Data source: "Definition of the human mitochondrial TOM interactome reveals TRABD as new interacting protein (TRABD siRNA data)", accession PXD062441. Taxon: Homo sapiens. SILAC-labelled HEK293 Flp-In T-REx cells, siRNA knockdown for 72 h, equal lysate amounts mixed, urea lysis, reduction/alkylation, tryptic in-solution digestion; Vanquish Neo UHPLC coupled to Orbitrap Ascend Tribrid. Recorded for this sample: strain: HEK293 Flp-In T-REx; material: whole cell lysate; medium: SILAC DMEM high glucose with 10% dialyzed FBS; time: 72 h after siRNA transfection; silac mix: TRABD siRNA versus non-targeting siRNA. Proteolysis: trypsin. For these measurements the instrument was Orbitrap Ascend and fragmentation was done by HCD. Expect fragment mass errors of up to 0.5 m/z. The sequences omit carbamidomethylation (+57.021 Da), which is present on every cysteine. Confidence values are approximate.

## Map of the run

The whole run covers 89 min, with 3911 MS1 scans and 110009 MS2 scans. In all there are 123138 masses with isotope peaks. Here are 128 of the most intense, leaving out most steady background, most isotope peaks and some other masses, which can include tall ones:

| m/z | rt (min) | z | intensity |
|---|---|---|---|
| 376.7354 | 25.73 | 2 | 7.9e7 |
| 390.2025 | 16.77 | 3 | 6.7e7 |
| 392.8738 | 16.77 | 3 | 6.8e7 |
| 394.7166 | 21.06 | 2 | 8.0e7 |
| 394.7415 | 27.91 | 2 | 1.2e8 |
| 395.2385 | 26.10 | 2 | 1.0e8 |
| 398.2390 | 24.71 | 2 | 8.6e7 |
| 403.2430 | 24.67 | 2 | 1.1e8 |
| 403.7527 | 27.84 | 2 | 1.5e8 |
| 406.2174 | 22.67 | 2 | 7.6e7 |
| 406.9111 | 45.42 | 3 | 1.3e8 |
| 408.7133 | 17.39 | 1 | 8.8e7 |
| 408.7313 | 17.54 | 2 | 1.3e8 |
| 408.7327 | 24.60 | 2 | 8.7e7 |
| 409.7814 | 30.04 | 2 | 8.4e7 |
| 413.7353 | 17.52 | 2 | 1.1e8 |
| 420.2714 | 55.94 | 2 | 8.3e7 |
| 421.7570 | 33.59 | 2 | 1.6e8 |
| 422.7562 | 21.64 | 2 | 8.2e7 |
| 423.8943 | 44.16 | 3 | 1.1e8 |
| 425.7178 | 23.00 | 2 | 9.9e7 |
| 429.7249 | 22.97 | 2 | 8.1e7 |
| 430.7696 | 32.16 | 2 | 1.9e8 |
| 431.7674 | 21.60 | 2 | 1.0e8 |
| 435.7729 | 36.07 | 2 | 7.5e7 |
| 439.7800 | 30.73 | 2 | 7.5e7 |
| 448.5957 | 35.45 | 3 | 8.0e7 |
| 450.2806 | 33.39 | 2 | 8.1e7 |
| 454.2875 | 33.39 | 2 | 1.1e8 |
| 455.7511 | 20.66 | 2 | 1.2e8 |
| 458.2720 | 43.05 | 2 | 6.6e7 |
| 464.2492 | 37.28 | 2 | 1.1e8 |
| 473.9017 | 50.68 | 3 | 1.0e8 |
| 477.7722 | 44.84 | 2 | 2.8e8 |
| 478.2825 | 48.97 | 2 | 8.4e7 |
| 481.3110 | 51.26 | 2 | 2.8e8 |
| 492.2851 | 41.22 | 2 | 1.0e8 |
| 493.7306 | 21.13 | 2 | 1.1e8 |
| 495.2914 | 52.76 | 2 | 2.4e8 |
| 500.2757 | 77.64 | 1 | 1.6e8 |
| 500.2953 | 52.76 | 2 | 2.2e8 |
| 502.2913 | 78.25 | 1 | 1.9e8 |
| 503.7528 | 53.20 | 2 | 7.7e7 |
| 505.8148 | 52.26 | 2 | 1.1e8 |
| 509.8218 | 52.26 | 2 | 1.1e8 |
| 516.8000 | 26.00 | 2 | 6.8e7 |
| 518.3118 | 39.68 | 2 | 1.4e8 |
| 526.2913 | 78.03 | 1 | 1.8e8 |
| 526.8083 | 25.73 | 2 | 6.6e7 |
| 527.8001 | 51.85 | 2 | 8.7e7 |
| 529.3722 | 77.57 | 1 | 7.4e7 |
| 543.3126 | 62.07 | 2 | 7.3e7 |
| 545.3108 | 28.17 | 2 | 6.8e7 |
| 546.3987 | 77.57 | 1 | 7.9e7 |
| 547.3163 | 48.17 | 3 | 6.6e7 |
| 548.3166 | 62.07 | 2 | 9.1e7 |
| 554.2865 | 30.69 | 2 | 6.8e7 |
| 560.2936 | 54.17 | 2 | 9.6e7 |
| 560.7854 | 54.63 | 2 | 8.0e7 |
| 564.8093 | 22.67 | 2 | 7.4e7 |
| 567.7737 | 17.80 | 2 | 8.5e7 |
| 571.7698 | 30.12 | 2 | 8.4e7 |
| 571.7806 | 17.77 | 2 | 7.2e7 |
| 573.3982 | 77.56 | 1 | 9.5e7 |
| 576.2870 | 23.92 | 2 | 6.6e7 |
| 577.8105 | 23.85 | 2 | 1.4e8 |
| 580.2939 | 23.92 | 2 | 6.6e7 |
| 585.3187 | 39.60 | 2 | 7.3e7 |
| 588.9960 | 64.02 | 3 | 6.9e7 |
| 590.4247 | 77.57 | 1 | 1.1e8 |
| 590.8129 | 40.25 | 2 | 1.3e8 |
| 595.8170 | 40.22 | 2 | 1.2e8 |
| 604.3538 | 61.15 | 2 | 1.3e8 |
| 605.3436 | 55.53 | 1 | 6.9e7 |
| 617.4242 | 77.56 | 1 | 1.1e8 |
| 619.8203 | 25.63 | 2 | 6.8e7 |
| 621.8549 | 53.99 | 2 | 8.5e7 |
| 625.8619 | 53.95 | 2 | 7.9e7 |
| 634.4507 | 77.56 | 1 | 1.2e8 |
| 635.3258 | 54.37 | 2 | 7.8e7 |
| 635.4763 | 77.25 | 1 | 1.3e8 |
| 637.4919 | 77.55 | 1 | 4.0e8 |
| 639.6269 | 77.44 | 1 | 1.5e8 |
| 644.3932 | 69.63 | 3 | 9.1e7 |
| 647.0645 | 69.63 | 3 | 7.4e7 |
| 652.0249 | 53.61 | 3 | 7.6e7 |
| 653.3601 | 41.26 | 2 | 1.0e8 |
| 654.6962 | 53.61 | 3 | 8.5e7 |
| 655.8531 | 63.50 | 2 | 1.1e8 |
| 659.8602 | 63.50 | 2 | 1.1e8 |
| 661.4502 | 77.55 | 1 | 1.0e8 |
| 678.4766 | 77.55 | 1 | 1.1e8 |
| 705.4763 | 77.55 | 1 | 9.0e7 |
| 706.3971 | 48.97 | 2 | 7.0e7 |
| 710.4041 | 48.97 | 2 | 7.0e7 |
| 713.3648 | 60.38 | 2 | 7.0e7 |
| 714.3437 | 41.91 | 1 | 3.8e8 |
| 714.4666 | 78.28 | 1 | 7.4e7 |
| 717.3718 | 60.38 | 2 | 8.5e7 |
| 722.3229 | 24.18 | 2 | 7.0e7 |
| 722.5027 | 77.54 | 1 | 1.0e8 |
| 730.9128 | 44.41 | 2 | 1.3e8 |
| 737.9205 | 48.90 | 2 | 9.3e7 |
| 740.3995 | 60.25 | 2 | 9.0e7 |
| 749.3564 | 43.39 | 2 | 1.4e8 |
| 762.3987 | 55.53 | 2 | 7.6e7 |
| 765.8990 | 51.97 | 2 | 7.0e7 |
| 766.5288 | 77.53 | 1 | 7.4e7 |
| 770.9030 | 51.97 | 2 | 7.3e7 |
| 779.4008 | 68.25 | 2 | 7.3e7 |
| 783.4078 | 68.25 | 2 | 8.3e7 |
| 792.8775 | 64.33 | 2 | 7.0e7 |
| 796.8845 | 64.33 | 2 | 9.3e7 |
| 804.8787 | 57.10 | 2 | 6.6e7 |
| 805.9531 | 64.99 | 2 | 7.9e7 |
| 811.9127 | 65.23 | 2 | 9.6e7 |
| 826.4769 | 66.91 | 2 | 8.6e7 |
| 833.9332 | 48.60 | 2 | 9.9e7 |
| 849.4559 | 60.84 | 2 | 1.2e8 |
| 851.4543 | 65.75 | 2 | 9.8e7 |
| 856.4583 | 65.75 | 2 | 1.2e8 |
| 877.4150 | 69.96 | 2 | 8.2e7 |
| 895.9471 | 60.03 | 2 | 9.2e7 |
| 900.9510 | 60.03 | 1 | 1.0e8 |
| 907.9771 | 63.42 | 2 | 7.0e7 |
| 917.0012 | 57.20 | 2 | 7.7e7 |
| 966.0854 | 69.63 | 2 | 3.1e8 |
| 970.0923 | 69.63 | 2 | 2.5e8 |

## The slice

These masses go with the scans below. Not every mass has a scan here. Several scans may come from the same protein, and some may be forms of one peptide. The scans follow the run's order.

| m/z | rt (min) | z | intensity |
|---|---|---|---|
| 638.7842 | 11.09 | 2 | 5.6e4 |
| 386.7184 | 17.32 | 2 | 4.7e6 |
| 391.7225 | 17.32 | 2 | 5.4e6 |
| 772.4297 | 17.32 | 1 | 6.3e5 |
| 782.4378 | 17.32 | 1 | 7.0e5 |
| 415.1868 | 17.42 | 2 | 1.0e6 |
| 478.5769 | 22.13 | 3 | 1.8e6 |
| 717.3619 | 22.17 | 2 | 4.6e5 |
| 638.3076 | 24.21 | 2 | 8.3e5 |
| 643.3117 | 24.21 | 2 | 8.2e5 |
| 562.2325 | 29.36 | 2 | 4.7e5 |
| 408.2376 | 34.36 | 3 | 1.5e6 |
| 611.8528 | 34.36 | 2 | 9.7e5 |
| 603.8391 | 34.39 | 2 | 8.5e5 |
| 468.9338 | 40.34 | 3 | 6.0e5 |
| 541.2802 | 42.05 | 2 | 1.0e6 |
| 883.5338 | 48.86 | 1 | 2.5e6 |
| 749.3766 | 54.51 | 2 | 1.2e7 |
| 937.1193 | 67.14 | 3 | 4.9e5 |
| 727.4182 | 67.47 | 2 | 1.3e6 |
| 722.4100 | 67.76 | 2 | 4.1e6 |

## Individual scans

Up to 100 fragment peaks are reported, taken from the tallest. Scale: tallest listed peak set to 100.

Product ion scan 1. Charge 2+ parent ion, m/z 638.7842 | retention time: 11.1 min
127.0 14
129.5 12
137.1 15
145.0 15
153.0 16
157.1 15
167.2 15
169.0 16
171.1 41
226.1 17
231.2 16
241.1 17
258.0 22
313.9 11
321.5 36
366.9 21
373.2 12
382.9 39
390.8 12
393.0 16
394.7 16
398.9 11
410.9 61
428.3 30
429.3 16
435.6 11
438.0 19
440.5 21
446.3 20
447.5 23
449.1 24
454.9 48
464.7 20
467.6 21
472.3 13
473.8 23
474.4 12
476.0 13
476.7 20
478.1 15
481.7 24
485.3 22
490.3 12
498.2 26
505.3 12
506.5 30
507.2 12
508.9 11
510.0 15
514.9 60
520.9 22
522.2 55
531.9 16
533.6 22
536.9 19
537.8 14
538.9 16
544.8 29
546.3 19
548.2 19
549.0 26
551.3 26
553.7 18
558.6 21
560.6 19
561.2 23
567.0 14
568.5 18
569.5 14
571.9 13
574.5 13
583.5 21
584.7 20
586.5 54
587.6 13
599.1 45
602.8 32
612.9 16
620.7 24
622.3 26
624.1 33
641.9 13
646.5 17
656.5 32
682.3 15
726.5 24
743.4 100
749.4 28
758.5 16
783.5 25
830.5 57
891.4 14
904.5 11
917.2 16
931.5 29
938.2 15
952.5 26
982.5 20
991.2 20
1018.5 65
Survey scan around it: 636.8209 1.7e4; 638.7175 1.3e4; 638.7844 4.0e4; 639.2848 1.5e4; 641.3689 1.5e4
Ranking:
1. EESTSSGNVSNR[Label:13C(6)15N(4)], probability 0.99
Fragment annotation: 167.2 is y1-H2O, 231.2 is a2, 241.1 is b2-H2O, 485.3 is y4, 510.0 is y10^2, 574.5 is y11^2, 656.5 is y6, 726.5 is y7-NH3, 743.4 is y7, 830.5 is y8, 891.4 is b9, 931.5 is y9, 1018.5 is y10

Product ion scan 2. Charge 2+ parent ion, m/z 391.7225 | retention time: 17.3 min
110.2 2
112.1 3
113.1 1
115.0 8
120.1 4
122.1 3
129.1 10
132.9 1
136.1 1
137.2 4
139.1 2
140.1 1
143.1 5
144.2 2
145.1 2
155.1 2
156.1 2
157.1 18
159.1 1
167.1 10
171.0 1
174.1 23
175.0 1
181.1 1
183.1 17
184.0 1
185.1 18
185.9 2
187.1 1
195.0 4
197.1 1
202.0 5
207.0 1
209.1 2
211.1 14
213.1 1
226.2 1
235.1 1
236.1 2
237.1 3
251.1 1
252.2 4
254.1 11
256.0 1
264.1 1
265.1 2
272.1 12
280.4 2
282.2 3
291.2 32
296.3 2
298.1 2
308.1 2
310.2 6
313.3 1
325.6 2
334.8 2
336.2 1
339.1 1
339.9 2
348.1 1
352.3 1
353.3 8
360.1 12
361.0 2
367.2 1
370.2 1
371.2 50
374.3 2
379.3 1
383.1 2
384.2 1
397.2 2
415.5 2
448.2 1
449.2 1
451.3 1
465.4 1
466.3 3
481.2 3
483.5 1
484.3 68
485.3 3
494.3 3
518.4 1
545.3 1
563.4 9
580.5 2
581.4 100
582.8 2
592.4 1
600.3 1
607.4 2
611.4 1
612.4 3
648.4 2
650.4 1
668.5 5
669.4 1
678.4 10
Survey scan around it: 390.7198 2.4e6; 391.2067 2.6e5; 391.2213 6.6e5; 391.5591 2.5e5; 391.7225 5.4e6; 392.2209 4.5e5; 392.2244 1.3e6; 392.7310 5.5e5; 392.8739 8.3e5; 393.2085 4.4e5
Ranking:
1. NSPLVSR[Label:13C(6)15N(4)], probability 0.99
Fragment annotation: 167.1 is y1-H2O, 174.1 is a2, 185.1 is y1 or b2-NH3, 202.0 is b2, 254.1 is y2-H2O, 272.1 is y2, 291.2 is y5^2, 334.8 is y6^2, 353.3 is y3-H2O, 371.2 is y3, 466.3 is y4-H2O, 484.3 is y4, 485.3 is y4+i, 494.3 is b5-NH3, 563.4 is y5-H2O, 581.4 is y5, 668.5 is y6, 669.4 is y6+i

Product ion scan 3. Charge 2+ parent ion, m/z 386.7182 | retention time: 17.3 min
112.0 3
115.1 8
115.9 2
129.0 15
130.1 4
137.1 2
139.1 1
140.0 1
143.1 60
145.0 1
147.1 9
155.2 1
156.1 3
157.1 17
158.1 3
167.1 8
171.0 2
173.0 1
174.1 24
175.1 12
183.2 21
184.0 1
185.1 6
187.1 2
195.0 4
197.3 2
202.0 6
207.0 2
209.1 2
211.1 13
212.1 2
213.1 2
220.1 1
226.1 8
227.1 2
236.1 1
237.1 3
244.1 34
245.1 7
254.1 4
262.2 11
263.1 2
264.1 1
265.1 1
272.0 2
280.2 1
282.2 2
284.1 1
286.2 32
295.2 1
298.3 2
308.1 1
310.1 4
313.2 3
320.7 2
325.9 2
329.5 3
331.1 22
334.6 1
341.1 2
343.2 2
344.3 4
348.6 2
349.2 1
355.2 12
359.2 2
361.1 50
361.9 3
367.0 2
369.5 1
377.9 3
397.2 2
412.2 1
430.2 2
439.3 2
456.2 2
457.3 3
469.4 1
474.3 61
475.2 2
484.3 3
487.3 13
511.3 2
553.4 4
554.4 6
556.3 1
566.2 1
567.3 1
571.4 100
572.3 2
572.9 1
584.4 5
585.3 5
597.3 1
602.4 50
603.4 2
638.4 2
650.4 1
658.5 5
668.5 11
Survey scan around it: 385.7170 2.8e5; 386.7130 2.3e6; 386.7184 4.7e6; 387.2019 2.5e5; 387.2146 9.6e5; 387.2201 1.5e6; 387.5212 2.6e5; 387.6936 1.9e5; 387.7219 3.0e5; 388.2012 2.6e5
Relative to scan 2, the neutral mass is about 10.01 Da lighter. Shared peaks include that scan's b2. Moved by the same mass, divided by the ion's charge: scan 2's y2 to 262.2, y3 to 361.1, y4 to 474.3, y5 to 571.4, y5^2 to 286.2.
Ranking:
1. NSPLVSR, probability 0.99
Fragment annotation: 157.1 is y1-H2O, 174.1 is a2, 175.1 is y1, 185.1 is b2-NH3, 202.0 is b2, 262.2 is y2, 282.2 is b3-NH3, 286.2 is y5^2, 343.2 is y3-H2O, 344.3 is y3-NH3, 361.1 is y3, 456.2 is y4-H2O, 457.3 is y4-NH3, 474.3 is y4, 475.2 is y4+i, 553.4 is y5-H2O, 554.4 is y5-NH3, 571.4 is y5, 572.3 is y5+i, 658.5 is y6

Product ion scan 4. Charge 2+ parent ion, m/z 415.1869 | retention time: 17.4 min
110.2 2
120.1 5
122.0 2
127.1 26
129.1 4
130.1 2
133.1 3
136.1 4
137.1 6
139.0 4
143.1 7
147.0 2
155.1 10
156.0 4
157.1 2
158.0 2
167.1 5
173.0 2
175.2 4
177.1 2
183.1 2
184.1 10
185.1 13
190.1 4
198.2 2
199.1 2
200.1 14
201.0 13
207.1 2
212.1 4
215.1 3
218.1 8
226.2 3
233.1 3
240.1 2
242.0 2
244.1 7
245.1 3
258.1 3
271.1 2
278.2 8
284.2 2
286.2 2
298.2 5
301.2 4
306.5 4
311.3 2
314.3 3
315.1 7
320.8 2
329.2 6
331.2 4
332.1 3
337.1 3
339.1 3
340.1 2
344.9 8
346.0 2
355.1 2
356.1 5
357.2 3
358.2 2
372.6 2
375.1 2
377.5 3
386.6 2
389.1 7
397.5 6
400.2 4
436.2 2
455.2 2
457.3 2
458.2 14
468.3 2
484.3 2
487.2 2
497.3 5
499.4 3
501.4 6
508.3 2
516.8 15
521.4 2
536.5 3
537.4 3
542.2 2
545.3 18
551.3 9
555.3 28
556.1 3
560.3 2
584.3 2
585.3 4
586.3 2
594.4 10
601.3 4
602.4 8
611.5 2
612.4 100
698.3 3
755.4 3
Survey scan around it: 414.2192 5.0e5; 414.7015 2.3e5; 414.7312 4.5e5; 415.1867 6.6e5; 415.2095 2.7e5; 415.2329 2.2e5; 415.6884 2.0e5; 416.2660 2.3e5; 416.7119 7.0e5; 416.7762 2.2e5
Ranking:
1. GCGPCLR[Label:13C(6)15N(4)], probability 0.99
Fragment annotation: 185.1 is y1, 190.1 is a2, 200.1 is b2-H2O, 218.1 is b2, 278.2 is y4^2, 458.2 is y3, 555.3 is y4, 556.1 is y4+i, 594.4 is y5-H2O, 612.4 is y5

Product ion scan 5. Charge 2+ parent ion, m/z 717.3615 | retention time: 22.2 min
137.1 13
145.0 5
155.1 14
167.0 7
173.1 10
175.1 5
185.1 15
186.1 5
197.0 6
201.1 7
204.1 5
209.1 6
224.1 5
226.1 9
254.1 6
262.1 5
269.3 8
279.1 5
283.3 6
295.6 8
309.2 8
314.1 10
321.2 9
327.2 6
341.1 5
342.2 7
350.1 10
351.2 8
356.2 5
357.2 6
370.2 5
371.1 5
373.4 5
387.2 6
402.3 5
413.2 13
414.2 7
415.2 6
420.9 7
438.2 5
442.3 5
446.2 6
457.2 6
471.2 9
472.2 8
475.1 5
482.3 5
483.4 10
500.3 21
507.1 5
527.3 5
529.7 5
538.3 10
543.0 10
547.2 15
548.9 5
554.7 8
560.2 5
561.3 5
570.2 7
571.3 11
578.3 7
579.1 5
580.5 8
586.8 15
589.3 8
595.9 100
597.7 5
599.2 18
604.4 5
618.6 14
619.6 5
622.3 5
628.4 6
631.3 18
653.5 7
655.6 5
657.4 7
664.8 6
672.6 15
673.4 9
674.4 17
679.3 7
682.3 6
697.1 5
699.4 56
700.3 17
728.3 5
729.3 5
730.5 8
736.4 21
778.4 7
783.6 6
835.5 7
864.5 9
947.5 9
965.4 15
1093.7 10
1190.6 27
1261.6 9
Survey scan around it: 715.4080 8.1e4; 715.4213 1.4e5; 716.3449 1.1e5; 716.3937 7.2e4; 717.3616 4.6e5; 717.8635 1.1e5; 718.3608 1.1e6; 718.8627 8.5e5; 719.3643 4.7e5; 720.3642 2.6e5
Ranking:
1. ATAPQTQHVSPMR[Label:13C(6)15N(4)], probability 0.99
Fragment annotation: 145.0 is a2, 155.1 is b2-H2O, 173.1 is b2, 185.1 is y1, 226.1 is b3-H2O, 341.1 is b4, 413.2 is y3, 482.3 is y4-H2O, 483.4 is y8^2, 500.3 is y4, 538.3 is y9-H2O^2, 586.8 is y10-H2O^2, 595.9 is y10^2, 599.2 is y5, 631.3 is y11^2, 736.4 is y6, 835.5 is b8, 864.5 is y7, 947.5 is y8-H2O, 965.4 is y8, 1093.7 is y9, 1190.6 is y10, 1261.6 is y11

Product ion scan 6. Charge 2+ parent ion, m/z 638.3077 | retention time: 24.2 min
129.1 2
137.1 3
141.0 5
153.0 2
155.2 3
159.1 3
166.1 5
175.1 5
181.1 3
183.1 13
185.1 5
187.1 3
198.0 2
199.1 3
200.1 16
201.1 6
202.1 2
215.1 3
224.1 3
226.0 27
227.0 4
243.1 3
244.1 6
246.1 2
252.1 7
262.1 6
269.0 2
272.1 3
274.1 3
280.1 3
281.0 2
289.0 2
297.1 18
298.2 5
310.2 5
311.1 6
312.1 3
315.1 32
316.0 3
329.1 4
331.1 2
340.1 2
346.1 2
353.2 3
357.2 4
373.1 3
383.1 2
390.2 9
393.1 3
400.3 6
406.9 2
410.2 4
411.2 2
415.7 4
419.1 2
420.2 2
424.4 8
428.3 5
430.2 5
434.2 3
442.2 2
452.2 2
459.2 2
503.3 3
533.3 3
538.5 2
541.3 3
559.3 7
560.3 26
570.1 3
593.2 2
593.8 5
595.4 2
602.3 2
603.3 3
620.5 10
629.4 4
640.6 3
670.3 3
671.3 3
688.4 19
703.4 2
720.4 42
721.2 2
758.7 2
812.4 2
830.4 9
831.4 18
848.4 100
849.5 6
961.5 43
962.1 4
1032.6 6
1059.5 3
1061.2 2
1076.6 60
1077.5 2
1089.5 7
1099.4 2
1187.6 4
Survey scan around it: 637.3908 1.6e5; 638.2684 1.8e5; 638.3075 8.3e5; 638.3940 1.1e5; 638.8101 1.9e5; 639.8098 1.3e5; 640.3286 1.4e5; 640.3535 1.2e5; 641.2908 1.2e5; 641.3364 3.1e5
Ranking:
1. AQDIQCGLQSR, probability 0.99
Fragment annotation: 175.1 is y1, 183.1 is b2-NH3, 200.1 is b2, 244.1 is y2-H2O, 262.1 is y2, 297.1 is b3-H2O, 315.1 is b3, 390.2 is y3, 400.3 is a4, 410.2 is b4-H2O, 428.3 is b4, 503.3 is y4, 560.3 is y5, 688.4 is a6, 720.4 is y6, 721.2 is y6+i, 830.4 is y7-H2O, 831.4 is y7-NH3, 848.4 is y7, 849.5 is y7+i, 961.5 is y8, 1059.5 is y9-NH3, 1076.6 is y9, 1077.5 is y9+i, 1187.6 is y10-NH3

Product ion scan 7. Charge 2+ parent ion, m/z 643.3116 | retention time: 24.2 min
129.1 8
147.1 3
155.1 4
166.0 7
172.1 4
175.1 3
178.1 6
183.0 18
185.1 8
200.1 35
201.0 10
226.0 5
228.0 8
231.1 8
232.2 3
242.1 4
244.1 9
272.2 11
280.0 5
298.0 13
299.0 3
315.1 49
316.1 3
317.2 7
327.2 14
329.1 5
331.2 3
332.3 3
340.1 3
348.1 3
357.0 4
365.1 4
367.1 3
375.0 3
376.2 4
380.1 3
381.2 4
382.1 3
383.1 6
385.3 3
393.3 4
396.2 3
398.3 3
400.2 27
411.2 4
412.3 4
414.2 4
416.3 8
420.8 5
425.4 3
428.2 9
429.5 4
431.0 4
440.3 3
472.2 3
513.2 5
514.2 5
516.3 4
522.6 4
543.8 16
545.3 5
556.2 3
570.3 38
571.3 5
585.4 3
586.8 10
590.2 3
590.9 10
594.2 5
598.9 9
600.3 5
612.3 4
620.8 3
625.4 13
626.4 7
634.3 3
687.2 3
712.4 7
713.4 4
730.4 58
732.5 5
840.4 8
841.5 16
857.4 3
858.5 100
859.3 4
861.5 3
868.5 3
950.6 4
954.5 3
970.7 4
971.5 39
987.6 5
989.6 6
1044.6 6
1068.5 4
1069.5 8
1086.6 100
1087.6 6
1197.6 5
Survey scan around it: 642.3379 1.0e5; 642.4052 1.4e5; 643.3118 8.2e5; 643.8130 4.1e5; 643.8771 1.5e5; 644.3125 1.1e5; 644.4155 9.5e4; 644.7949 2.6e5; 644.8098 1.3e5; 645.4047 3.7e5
Compared with scan 6, the neutral mass is about 10.01 Da heavier. Recurring here: that scan's b2, b3 and b4. Moved by the same mass: that scan's y1 to 185.1, y2 to 272.2, y3 to 400.2, y4 to 513.2, y5 to 570.3.
Ranking:
1. AQDIQCGLQSR[Label:13C(6)15N(4)], probability 0.99
Fragment annotation: 172.1 is a2, 183.0 is b2-NH3, 185.1 is y1, 200.1 is b2, 272.2 is y2, 298.0 is b3-NH3, 315.1 is b3, 383.1 is y3-NH3, 400.2 is y3, 411.2 is b4-NH3, 428.2 is b4, 513.2 is y4, 543.8 is y9^2, 556.2 is b5, 570.3 is y5, 571.3 is y5+i, 598.9 is y10-H2O^2, 730.4 is y6, 840.4 is y7-H2O, 858.5 is y7, 971.5 is y8, 1068.5 is y9-H2O, 1069.5 is y9-NH3, 1086.6 is y9, 1087.6 is y9+i, 1197.6 is y10-NH3

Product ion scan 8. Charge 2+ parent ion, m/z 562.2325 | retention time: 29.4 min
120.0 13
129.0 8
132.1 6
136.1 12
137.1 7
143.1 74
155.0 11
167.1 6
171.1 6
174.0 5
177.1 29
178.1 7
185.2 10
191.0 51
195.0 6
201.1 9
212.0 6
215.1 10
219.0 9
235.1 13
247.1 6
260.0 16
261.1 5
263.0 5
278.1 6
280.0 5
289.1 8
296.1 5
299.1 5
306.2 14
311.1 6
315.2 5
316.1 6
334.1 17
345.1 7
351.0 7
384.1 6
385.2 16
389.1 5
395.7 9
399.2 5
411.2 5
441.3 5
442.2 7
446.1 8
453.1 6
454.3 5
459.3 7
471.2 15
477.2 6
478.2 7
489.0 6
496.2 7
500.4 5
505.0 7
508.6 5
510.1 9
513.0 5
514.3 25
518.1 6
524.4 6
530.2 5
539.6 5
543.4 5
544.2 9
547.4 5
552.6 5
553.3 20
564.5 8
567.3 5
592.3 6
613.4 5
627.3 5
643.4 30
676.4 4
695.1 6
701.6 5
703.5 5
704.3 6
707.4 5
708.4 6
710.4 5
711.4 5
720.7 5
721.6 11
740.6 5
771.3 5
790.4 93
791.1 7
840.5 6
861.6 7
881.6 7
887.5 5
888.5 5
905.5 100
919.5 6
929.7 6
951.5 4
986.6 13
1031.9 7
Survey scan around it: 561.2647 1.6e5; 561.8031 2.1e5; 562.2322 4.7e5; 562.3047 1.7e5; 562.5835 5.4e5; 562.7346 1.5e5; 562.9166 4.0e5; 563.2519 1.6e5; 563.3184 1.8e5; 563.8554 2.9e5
Ranking:
1. SMDFEEAER[Label:13C(6)15N(4)], probability 0.99
Fragment annotation: 120.0 is F immonium, 185.2 is y1, 191.0 is a2, 201.1 is b2-H2O, 219.0 is b2, 306.2 is a3, 316.1 is b3-H2O, 334.1 is b3, 385.2 is y3, 395.7 is y6^2, 514.3 is y4, 553.3 is precursor-H2O^2, 592.3 is b5-H2O, 643.4 is y5, 790.4 is y6, 887.5 is y7-H2O, 905.5 is y7

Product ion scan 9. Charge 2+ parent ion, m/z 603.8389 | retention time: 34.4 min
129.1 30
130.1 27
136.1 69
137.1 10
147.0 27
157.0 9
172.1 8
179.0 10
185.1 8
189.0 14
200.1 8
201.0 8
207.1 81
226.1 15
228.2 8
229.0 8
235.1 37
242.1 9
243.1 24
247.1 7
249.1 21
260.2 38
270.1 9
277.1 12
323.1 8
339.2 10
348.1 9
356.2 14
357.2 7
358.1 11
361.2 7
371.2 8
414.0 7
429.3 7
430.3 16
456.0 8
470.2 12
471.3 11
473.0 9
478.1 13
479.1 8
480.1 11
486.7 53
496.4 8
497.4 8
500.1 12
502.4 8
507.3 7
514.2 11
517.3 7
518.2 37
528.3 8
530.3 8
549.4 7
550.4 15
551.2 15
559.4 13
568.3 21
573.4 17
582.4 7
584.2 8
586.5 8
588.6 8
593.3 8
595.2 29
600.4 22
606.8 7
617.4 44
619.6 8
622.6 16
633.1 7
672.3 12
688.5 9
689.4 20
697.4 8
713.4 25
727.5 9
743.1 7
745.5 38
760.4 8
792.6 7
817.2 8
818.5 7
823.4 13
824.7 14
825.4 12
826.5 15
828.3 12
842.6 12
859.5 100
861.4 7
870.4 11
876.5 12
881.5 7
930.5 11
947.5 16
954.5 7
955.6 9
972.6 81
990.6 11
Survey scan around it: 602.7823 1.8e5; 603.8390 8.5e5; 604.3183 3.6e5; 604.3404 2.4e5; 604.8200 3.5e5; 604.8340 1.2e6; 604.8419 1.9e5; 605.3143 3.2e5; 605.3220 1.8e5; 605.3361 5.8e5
Ranking:
1. AYINKVEELK, probability 0.99
Fragment annotation: 129.1 is y1-H2O, 136.1 is Y immonium, 147.0 is y1, 207.1 is a2, 235.1 is b2, 242.1 is y2-H2O, 243.1 is y2-NH3, 260.2 is y2, 348.1 is b3, 371.2 is y3-H2O, 430.3 is y7^2, 486.7 is y8^2, 518.2 is y4, 617.4 is y5, 689.4 is b6, 745.5 is y6, 818.5 is b7, 859.5 is y7, 930.5 is b8-NH3, 947.5 is b8, 954.5 is y8-H2O, 955.6 is y8-NH3, 972.6 is y8

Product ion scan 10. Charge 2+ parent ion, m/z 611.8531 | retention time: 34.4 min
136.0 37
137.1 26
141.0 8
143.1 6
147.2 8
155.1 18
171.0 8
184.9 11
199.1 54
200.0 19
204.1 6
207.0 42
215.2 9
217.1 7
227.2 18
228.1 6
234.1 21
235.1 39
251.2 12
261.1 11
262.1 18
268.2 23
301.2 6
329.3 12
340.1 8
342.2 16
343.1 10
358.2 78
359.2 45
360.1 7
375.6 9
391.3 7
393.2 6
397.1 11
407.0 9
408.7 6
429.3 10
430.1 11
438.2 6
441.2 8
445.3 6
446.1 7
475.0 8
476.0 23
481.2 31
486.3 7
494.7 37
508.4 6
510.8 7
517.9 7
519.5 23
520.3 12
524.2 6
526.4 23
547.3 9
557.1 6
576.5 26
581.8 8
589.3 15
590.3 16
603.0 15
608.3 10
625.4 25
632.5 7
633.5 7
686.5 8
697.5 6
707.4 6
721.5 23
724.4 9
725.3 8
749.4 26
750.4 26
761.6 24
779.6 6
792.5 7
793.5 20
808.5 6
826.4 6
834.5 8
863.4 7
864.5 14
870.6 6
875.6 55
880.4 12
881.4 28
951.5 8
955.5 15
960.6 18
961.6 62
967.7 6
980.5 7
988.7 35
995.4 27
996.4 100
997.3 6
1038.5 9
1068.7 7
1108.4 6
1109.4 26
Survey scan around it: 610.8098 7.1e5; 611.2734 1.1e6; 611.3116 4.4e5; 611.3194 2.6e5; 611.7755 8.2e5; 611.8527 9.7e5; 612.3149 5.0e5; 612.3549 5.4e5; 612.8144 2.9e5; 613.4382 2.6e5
Relative to scan 9, this peptide measures about 16.03 Da heavier. Shared peaks include scan 9's b2. Moved by the same mass, divided by the ion's charge: scan 9's y6 to 761.6, y7 to 875.6, y8 to 988.7, y8^2 to 494.7.
Ranking:
1. AYINK[Label:13C(6)15N(2)]VEELK[Label:13C(6)15N(2)], probability 0.99
Fragment annotation: 136.0 is Y immonium, 155.1 is y1, 217.1 is b2-H2O, 235.1 is b2, 268.2 is y2, 445.3 is b4-NH3, 494.7 is y8^2, 508.4 is y4-H2O, 526.4 is y4, 576.5 is y9^2, 603.0 is precursor-H2O^2, 625.4 is y5, 697.5 is b6, 761.6 is y6, 808.5 is b7-H2O, 826.4 is b7, 875.6 is y7, 955.5 is b8, 988.7 is y8, 1068.7 is b9

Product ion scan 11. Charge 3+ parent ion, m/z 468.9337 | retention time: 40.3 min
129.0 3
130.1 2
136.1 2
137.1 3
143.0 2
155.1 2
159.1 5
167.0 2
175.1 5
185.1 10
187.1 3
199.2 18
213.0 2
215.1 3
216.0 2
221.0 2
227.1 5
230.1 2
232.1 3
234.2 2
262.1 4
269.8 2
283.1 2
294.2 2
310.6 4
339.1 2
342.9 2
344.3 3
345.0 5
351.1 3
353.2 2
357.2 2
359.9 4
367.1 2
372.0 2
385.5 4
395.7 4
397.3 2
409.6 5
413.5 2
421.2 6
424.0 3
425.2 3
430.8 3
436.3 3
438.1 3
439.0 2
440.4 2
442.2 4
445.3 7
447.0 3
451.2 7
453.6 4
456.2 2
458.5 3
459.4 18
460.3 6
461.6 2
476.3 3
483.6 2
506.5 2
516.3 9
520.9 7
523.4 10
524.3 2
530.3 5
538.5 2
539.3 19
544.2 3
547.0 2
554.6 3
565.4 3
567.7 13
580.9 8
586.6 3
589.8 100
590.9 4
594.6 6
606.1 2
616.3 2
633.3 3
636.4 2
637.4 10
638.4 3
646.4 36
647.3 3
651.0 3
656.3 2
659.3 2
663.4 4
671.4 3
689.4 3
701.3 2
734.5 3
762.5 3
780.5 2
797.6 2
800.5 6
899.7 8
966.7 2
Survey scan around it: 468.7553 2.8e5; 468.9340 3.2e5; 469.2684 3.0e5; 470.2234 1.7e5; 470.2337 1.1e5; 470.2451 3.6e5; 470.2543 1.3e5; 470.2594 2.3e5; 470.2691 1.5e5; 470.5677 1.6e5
Ranking:
1. LLTCVER[Label:13C(6)15N(4)]PQLR[Label:13C(6)15N(4)], probability 0.99
Fragment annotation: 185.1 is y1, 199.2 is a2, 227.1 is b2, 459.4 is y7^2, 523.4 is y4, 524.3 is y4+i, 539.3 is y8^2, 580.9 is y9-H2O^2, 589.8 is y9^2, 637.4 is y10-H2O^2, 646.4 is y10^2, 689.4 is y5

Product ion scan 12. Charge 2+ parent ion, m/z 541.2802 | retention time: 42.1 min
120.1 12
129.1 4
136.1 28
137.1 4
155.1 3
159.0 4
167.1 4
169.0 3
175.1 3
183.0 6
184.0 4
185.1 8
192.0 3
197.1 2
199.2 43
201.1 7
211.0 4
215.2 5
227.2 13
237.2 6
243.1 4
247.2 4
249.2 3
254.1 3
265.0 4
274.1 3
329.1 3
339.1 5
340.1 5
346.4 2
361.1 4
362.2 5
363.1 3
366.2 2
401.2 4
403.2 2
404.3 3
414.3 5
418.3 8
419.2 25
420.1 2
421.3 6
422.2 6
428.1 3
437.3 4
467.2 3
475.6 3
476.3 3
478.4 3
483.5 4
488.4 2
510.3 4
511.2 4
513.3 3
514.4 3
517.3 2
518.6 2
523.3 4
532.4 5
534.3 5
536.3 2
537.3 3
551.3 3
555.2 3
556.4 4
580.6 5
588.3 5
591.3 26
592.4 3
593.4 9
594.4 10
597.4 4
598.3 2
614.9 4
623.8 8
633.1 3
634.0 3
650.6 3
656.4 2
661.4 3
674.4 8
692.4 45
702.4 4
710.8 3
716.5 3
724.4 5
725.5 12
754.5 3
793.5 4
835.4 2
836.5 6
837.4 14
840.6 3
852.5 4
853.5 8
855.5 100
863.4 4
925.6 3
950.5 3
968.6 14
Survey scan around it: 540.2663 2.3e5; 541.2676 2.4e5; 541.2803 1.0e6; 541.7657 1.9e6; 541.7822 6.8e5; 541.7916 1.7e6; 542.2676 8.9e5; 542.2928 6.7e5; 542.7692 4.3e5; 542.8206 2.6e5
Ranking:
1. LLYTGDFSR[Label:13C(6)15N(4)], probability 0.99
Fragment annotation: 120.1 is F immonium, 136.1 is Y immonium, 185.1 is y1, 199.2 is a2, 227.2 is b2, 362.2 is a3, 419.2 is y3, 420.1 is y3+i, 534.3 is y4, 591.3 is y5, 592.4 is y5+i, 692.4 is y6, 837.4 is y7-H2O, 855.5 is y7, 968.6 is y8

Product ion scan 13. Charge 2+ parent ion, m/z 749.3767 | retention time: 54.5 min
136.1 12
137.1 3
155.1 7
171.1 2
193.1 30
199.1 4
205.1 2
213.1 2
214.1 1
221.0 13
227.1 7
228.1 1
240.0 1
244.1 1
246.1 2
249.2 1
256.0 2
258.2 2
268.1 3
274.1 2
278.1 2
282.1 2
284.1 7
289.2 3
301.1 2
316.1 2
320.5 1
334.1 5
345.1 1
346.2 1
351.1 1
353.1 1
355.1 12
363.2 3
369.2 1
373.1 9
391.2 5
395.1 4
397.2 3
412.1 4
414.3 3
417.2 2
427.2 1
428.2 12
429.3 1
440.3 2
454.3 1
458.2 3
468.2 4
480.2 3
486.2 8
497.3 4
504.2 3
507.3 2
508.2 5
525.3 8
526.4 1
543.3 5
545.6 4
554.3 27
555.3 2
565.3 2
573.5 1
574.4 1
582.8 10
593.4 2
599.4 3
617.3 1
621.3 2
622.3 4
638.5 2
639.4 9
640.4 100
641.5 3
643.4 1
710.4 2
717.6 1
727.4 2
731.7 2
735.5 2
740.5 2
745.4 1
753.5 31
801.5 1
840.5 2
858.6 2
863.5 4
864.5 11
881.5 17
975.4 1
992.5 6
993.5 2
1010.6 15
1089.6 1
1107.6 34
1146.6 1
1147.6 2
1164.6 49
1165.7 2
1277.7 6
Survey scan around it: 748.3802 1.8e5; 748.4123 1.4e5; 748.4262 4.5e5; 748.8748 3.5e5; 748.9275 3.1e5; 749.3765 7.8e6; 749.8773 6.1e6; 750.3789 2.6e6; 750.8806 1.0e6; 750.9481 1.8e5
Ranking:
1. GYLGPEQLPDCLK[Label:13C(6)15N(2)], probability 0.99
Fragment annotation: 136.1 is Y immonium, 155.1 is y1, 193.1 is a2, 221.0 is b2, 268.1 is y2, 334.1 is b3, 363.2 is a4, 373.1 is b4-H2O, 391.2 is b4, 428.2 is y3, 429.3 is y3+i, 525.3 is y4-H2O, 543.3 is y4, 554.3 is y9^2, 582.8 is y10^2, 599.4 is b6-H2O, 622.3 is y5-H2O, 639.4 is y11^2, 640.4 is y5, 641.5 is y5+i, 753.5 is y6, 840.5 is b8-H2O, 863.5 is y7-H2O, 864.5 is y7-NH3, 881.5 is y7, 992.5 is y8-H2O, 993.5 is y8-H2O+i, 1010.6 is y8, 1107.6 is y9, 1164.6 is y10, 1165.7 is y10+i, 1277.7 is y11

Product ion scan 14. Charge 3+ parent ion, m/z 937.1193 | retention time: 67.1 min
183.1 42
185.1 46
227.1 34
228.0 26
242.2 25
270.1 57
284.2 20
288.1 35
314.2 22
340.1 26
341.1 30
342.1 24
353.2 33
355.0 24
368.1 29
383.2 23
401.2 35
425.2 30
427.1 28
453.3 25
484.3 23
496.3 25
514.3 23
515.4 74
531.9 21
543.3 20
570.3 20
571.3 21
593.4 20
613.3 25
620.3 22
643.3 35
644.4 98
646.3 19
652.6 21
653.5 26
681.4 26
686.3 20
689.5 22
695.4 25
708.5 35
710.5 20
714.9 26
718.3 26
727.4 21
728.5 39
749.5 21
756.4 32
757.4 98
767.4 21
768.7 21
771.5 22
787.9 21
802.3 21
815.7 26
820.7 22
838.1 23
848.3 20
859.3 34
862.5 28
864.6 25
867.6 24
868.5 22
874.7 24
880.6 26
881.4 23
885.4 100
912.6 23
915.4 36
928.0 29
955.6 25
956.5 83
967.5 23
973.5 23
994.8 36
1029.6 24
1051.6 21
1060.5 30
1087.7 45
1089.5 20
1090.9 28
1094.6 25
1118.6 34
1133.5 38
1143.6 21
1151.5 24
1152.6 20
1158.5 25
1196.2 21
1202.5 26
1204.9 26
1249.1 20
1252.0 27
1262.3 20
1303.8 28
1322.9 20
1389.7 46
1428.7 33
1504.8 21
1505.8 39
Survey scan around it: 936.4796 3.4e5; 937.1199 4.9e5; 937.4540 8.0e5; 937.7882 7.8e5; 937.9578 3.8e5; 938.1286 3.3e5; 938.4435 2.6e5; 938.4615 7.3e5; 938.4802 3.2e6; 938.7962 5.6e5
Ranking:
1. SSILLDVK[Label:13C(6)15N(2)]PWDDETDMAQLEACVR[Label:13C(6)15N(4)], probability 0.99
Fragment annotation: 185.1 is y1, 270.1 is b3-H2O, 284.2 is y2, 288.1 is b3, 383.2 is b4-H2O, 401.2 is b4, 496.3 is b5-H2O, 514.3 is b5, 515.4 is y4, 644.4 is y5, 652.6 is y11^2, 689.5 is b12^2, 710.5 is b7-H2O, 728.5 is b7, 757.4 is y6, 864.6 is b8, 885.4 is y7, 956.5 is y8, 973.5 is y16^2, 1087.7 is y9, 1090.9 is y18^2, 1202.5 is y10, 1303.8 is y11

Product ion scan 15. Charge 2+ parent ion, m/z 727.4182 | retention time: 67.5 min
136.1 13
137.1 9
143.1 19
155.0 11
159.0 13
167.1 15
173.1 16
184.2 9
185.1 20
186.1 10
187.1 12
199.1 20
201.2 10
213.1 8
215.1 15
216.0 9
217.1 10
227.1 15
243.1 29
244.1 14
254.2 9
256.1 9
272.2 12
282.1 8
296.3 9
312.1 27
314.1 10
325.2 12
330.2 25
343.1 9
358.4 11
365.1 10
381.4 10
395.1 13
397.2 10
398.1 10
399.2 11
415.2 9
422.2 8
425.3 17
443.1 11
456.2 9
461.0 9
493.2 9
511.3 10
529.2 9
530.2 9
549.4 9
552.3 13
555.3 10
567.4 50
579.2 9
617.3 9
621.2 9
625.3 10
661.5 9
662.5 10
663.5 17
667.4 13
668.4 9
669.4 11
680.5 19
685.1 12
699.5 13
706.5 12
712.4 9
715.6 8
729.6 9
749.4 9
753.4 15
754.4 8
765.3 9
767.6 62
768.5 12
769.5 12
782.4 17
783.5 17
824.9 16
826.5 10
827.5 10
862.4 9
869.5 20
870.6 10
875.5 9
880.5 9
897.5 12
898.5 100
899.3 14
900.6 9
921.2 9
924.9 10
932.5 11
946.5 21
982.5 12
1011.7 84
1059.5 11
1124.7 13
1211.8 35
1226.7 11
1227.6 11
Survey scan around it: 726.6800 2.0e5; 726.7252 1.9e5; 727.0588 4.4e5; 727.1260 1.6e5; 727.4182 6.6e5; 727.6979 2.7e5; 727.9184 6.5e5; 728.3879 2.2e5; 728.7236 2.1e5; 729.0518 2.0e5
Ranking:
1. IESILMSLPLTAR[Label:13C(6)15N(4)], probability 0.99
Fragment annotation: 167.1 is y1-H2O, 185.1 is y1, 215.1 is a2, 243.1 is b2, 256.1 is y2, 312.1 is b3-H2O, 330.2 is b3, 425.3 is b4-H2O, 567.4 is y5, 669.4 is b6-H2O, 680.5 is y6, 749.4 is y7-H2O, 767.6 is y7, 768.5 is y7+i, 869.5 is b8-H2O, 870.6 is b8-H2O+i, 880.5 is y8-H2O, 898.5 is y8, 1011.7 is y9, 1124.7 is y10, 1211.8 is y11

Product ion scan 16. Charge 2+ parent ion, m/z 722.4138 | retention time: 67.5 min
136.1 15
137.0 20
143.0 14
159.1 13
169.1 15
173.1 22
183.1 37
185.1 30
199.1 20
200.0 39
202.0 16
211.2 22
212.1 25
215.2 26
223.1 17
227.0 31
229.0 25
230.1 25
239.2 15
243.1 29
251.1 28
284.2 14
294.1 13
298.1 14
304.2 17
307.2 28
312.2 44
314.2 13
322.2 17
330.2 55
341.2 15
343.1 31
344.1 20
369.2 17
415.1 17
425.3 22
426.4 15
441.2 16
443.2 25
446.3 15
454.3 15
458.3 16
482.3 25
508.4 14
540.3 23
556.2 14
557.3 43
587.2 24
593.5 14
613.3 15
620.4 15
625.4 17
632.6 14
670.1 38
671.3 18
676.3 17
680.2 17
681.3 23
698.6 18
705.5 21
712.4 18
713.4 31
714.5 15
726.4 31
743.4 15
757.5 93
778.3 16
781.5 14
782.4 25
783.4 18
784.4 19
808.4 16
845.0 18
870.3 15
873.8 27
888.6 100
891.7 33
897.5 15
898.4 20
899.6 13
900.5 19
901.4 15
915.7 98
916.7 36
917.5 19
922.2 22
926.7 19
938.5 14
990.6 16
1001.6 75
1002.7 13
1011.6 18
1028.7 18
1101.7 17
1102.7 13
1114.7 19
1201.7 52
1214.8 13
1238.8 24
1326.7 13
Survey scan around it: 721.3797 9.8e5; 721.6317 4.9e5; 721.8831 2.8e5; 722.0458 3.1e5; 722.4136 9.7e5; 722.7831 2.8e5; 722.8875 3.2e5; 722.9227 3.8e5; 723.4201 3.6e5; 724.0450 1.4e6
Compared with scan 15, this peptide measures about 10.01 Da lighter. Recurring here: scan 15's b2 and b3. Shifted by that mass: that scan's y5 to 557.3, y7 to 757.5, y8 to 888.6, y9 to 1001.6, y10 to 1114.7.
Ranking:
1. IESILMSLPLTAR, probability 0.99
Fragment annotation: 215.2 is a2, 243.1 is b2, 312.2 is b3-H2O, 330.2 is b3, 425.3 is b4-H2O, 443.2 is b4, 540.3 is y5-NH3, 556.2 is b5, 557.3 is y5, 713.4 is precursor-H2O^2, 757.5 is y7, 888.6 is y8, 1001.6 is y9, 1002.7 is y9+i, 1114.7 is y10, 1201.7 is y11

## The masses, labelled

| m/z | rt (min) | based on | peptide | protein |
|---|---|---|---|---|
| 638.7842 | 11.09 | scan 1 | EESTSSGNVSNR[Label:13C(6)15N(4)] | TCEA1 |
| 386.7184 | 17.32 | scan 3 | NSPLVSR | MDH2 |
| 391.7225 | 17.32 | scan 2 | NSPLVSR[Label:13C(6)15N(4)] | MDH2 |
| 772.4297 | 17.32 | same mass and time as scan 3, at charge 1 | NSPLVSR | MDH2 |
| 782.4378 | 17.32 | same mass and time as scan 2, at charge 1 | NSPLVSR[Label:13C(6)15N(4)] | MDH2 |
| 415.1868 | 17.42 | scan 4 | GCGPCLR[Label:13C(6)15N(4)] | TXNL1 |
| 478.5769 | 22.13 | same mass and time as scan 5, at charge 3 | ATAPQTQHVSPMR[Label:13C(6)15N(4)] | EEF1D |
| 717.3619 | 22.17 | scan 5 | ATAPQTQHVSPMR[Label:13C(6)15N(4)] | EEF1D |
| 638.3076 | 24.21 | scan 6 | AQDIQCGLQSR | NUDCD2 |
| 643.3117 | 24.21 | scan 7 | AQDIQCGLQSR[Label:13C(6)15N(4)] | NUDCD2 |
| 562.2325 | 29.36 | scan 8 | SMDFEEAER[Label:13C(6)15N(4)] | TXNL1 |
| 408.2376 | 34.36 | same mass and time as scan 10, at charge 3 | AYINK[Label:13C(6)15N(2)]VEELK[Label:13C(6)15N(2)] | DBI |
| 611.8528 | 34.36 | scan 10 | AYINK[Label:13C(6)15N(2)]VEELK[Label:13C(6)15N(2)] | DBI |
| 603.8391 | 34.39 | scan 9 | AYINKVEELK | DBI |
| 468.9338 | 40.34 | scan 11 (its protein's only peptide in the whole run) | LLTCVER[Label:13C(6)15N(4)]PQLR[Label:13C(6)15N(4)] | PPP6R1 (rests on one peptide) |
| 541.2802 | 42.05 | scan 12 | LLYTGDFSR[Label:13C(6)15N(4)] | CPSF3 |
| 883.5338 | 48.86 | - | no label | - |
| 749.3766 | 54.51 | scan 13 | GYLGPEQLPDCLK[Label:13C(6)15N(2)] | MDH2 |
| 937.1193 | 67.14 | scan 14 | SSILLDVK[Label:13C(6)15N(2)]PWDDETDMAQLEACVR[Label:13C(6)15N(4)] | EEF1D |
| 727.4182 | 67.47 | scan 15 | IESILMSLPLTAR[Label:13C(6)15N(4)] | CPOX |
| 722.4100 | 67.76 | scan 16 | IESILMSLPLTAR | CPOX |

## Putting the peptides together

- Scans 2, 3 and 13: 2 peptides of Malate dehydrogenase, mitochondrial (MDH2, P40926). These scans cover residues 46-52 and 79-91 of its 338 residues.
- Scans 4 and 8: 2 peptides of Thioredoxin-like protein 1 (TXNL1, O43396). These scans cover residues 33-39 and 203-211 of its 289 residues.
- Scans 5 and 14: 2 peptides of Elongation factor 1-delta (EEF1D, P29692). These scans cover residues 124-136 and 196-219 of its 281 residues.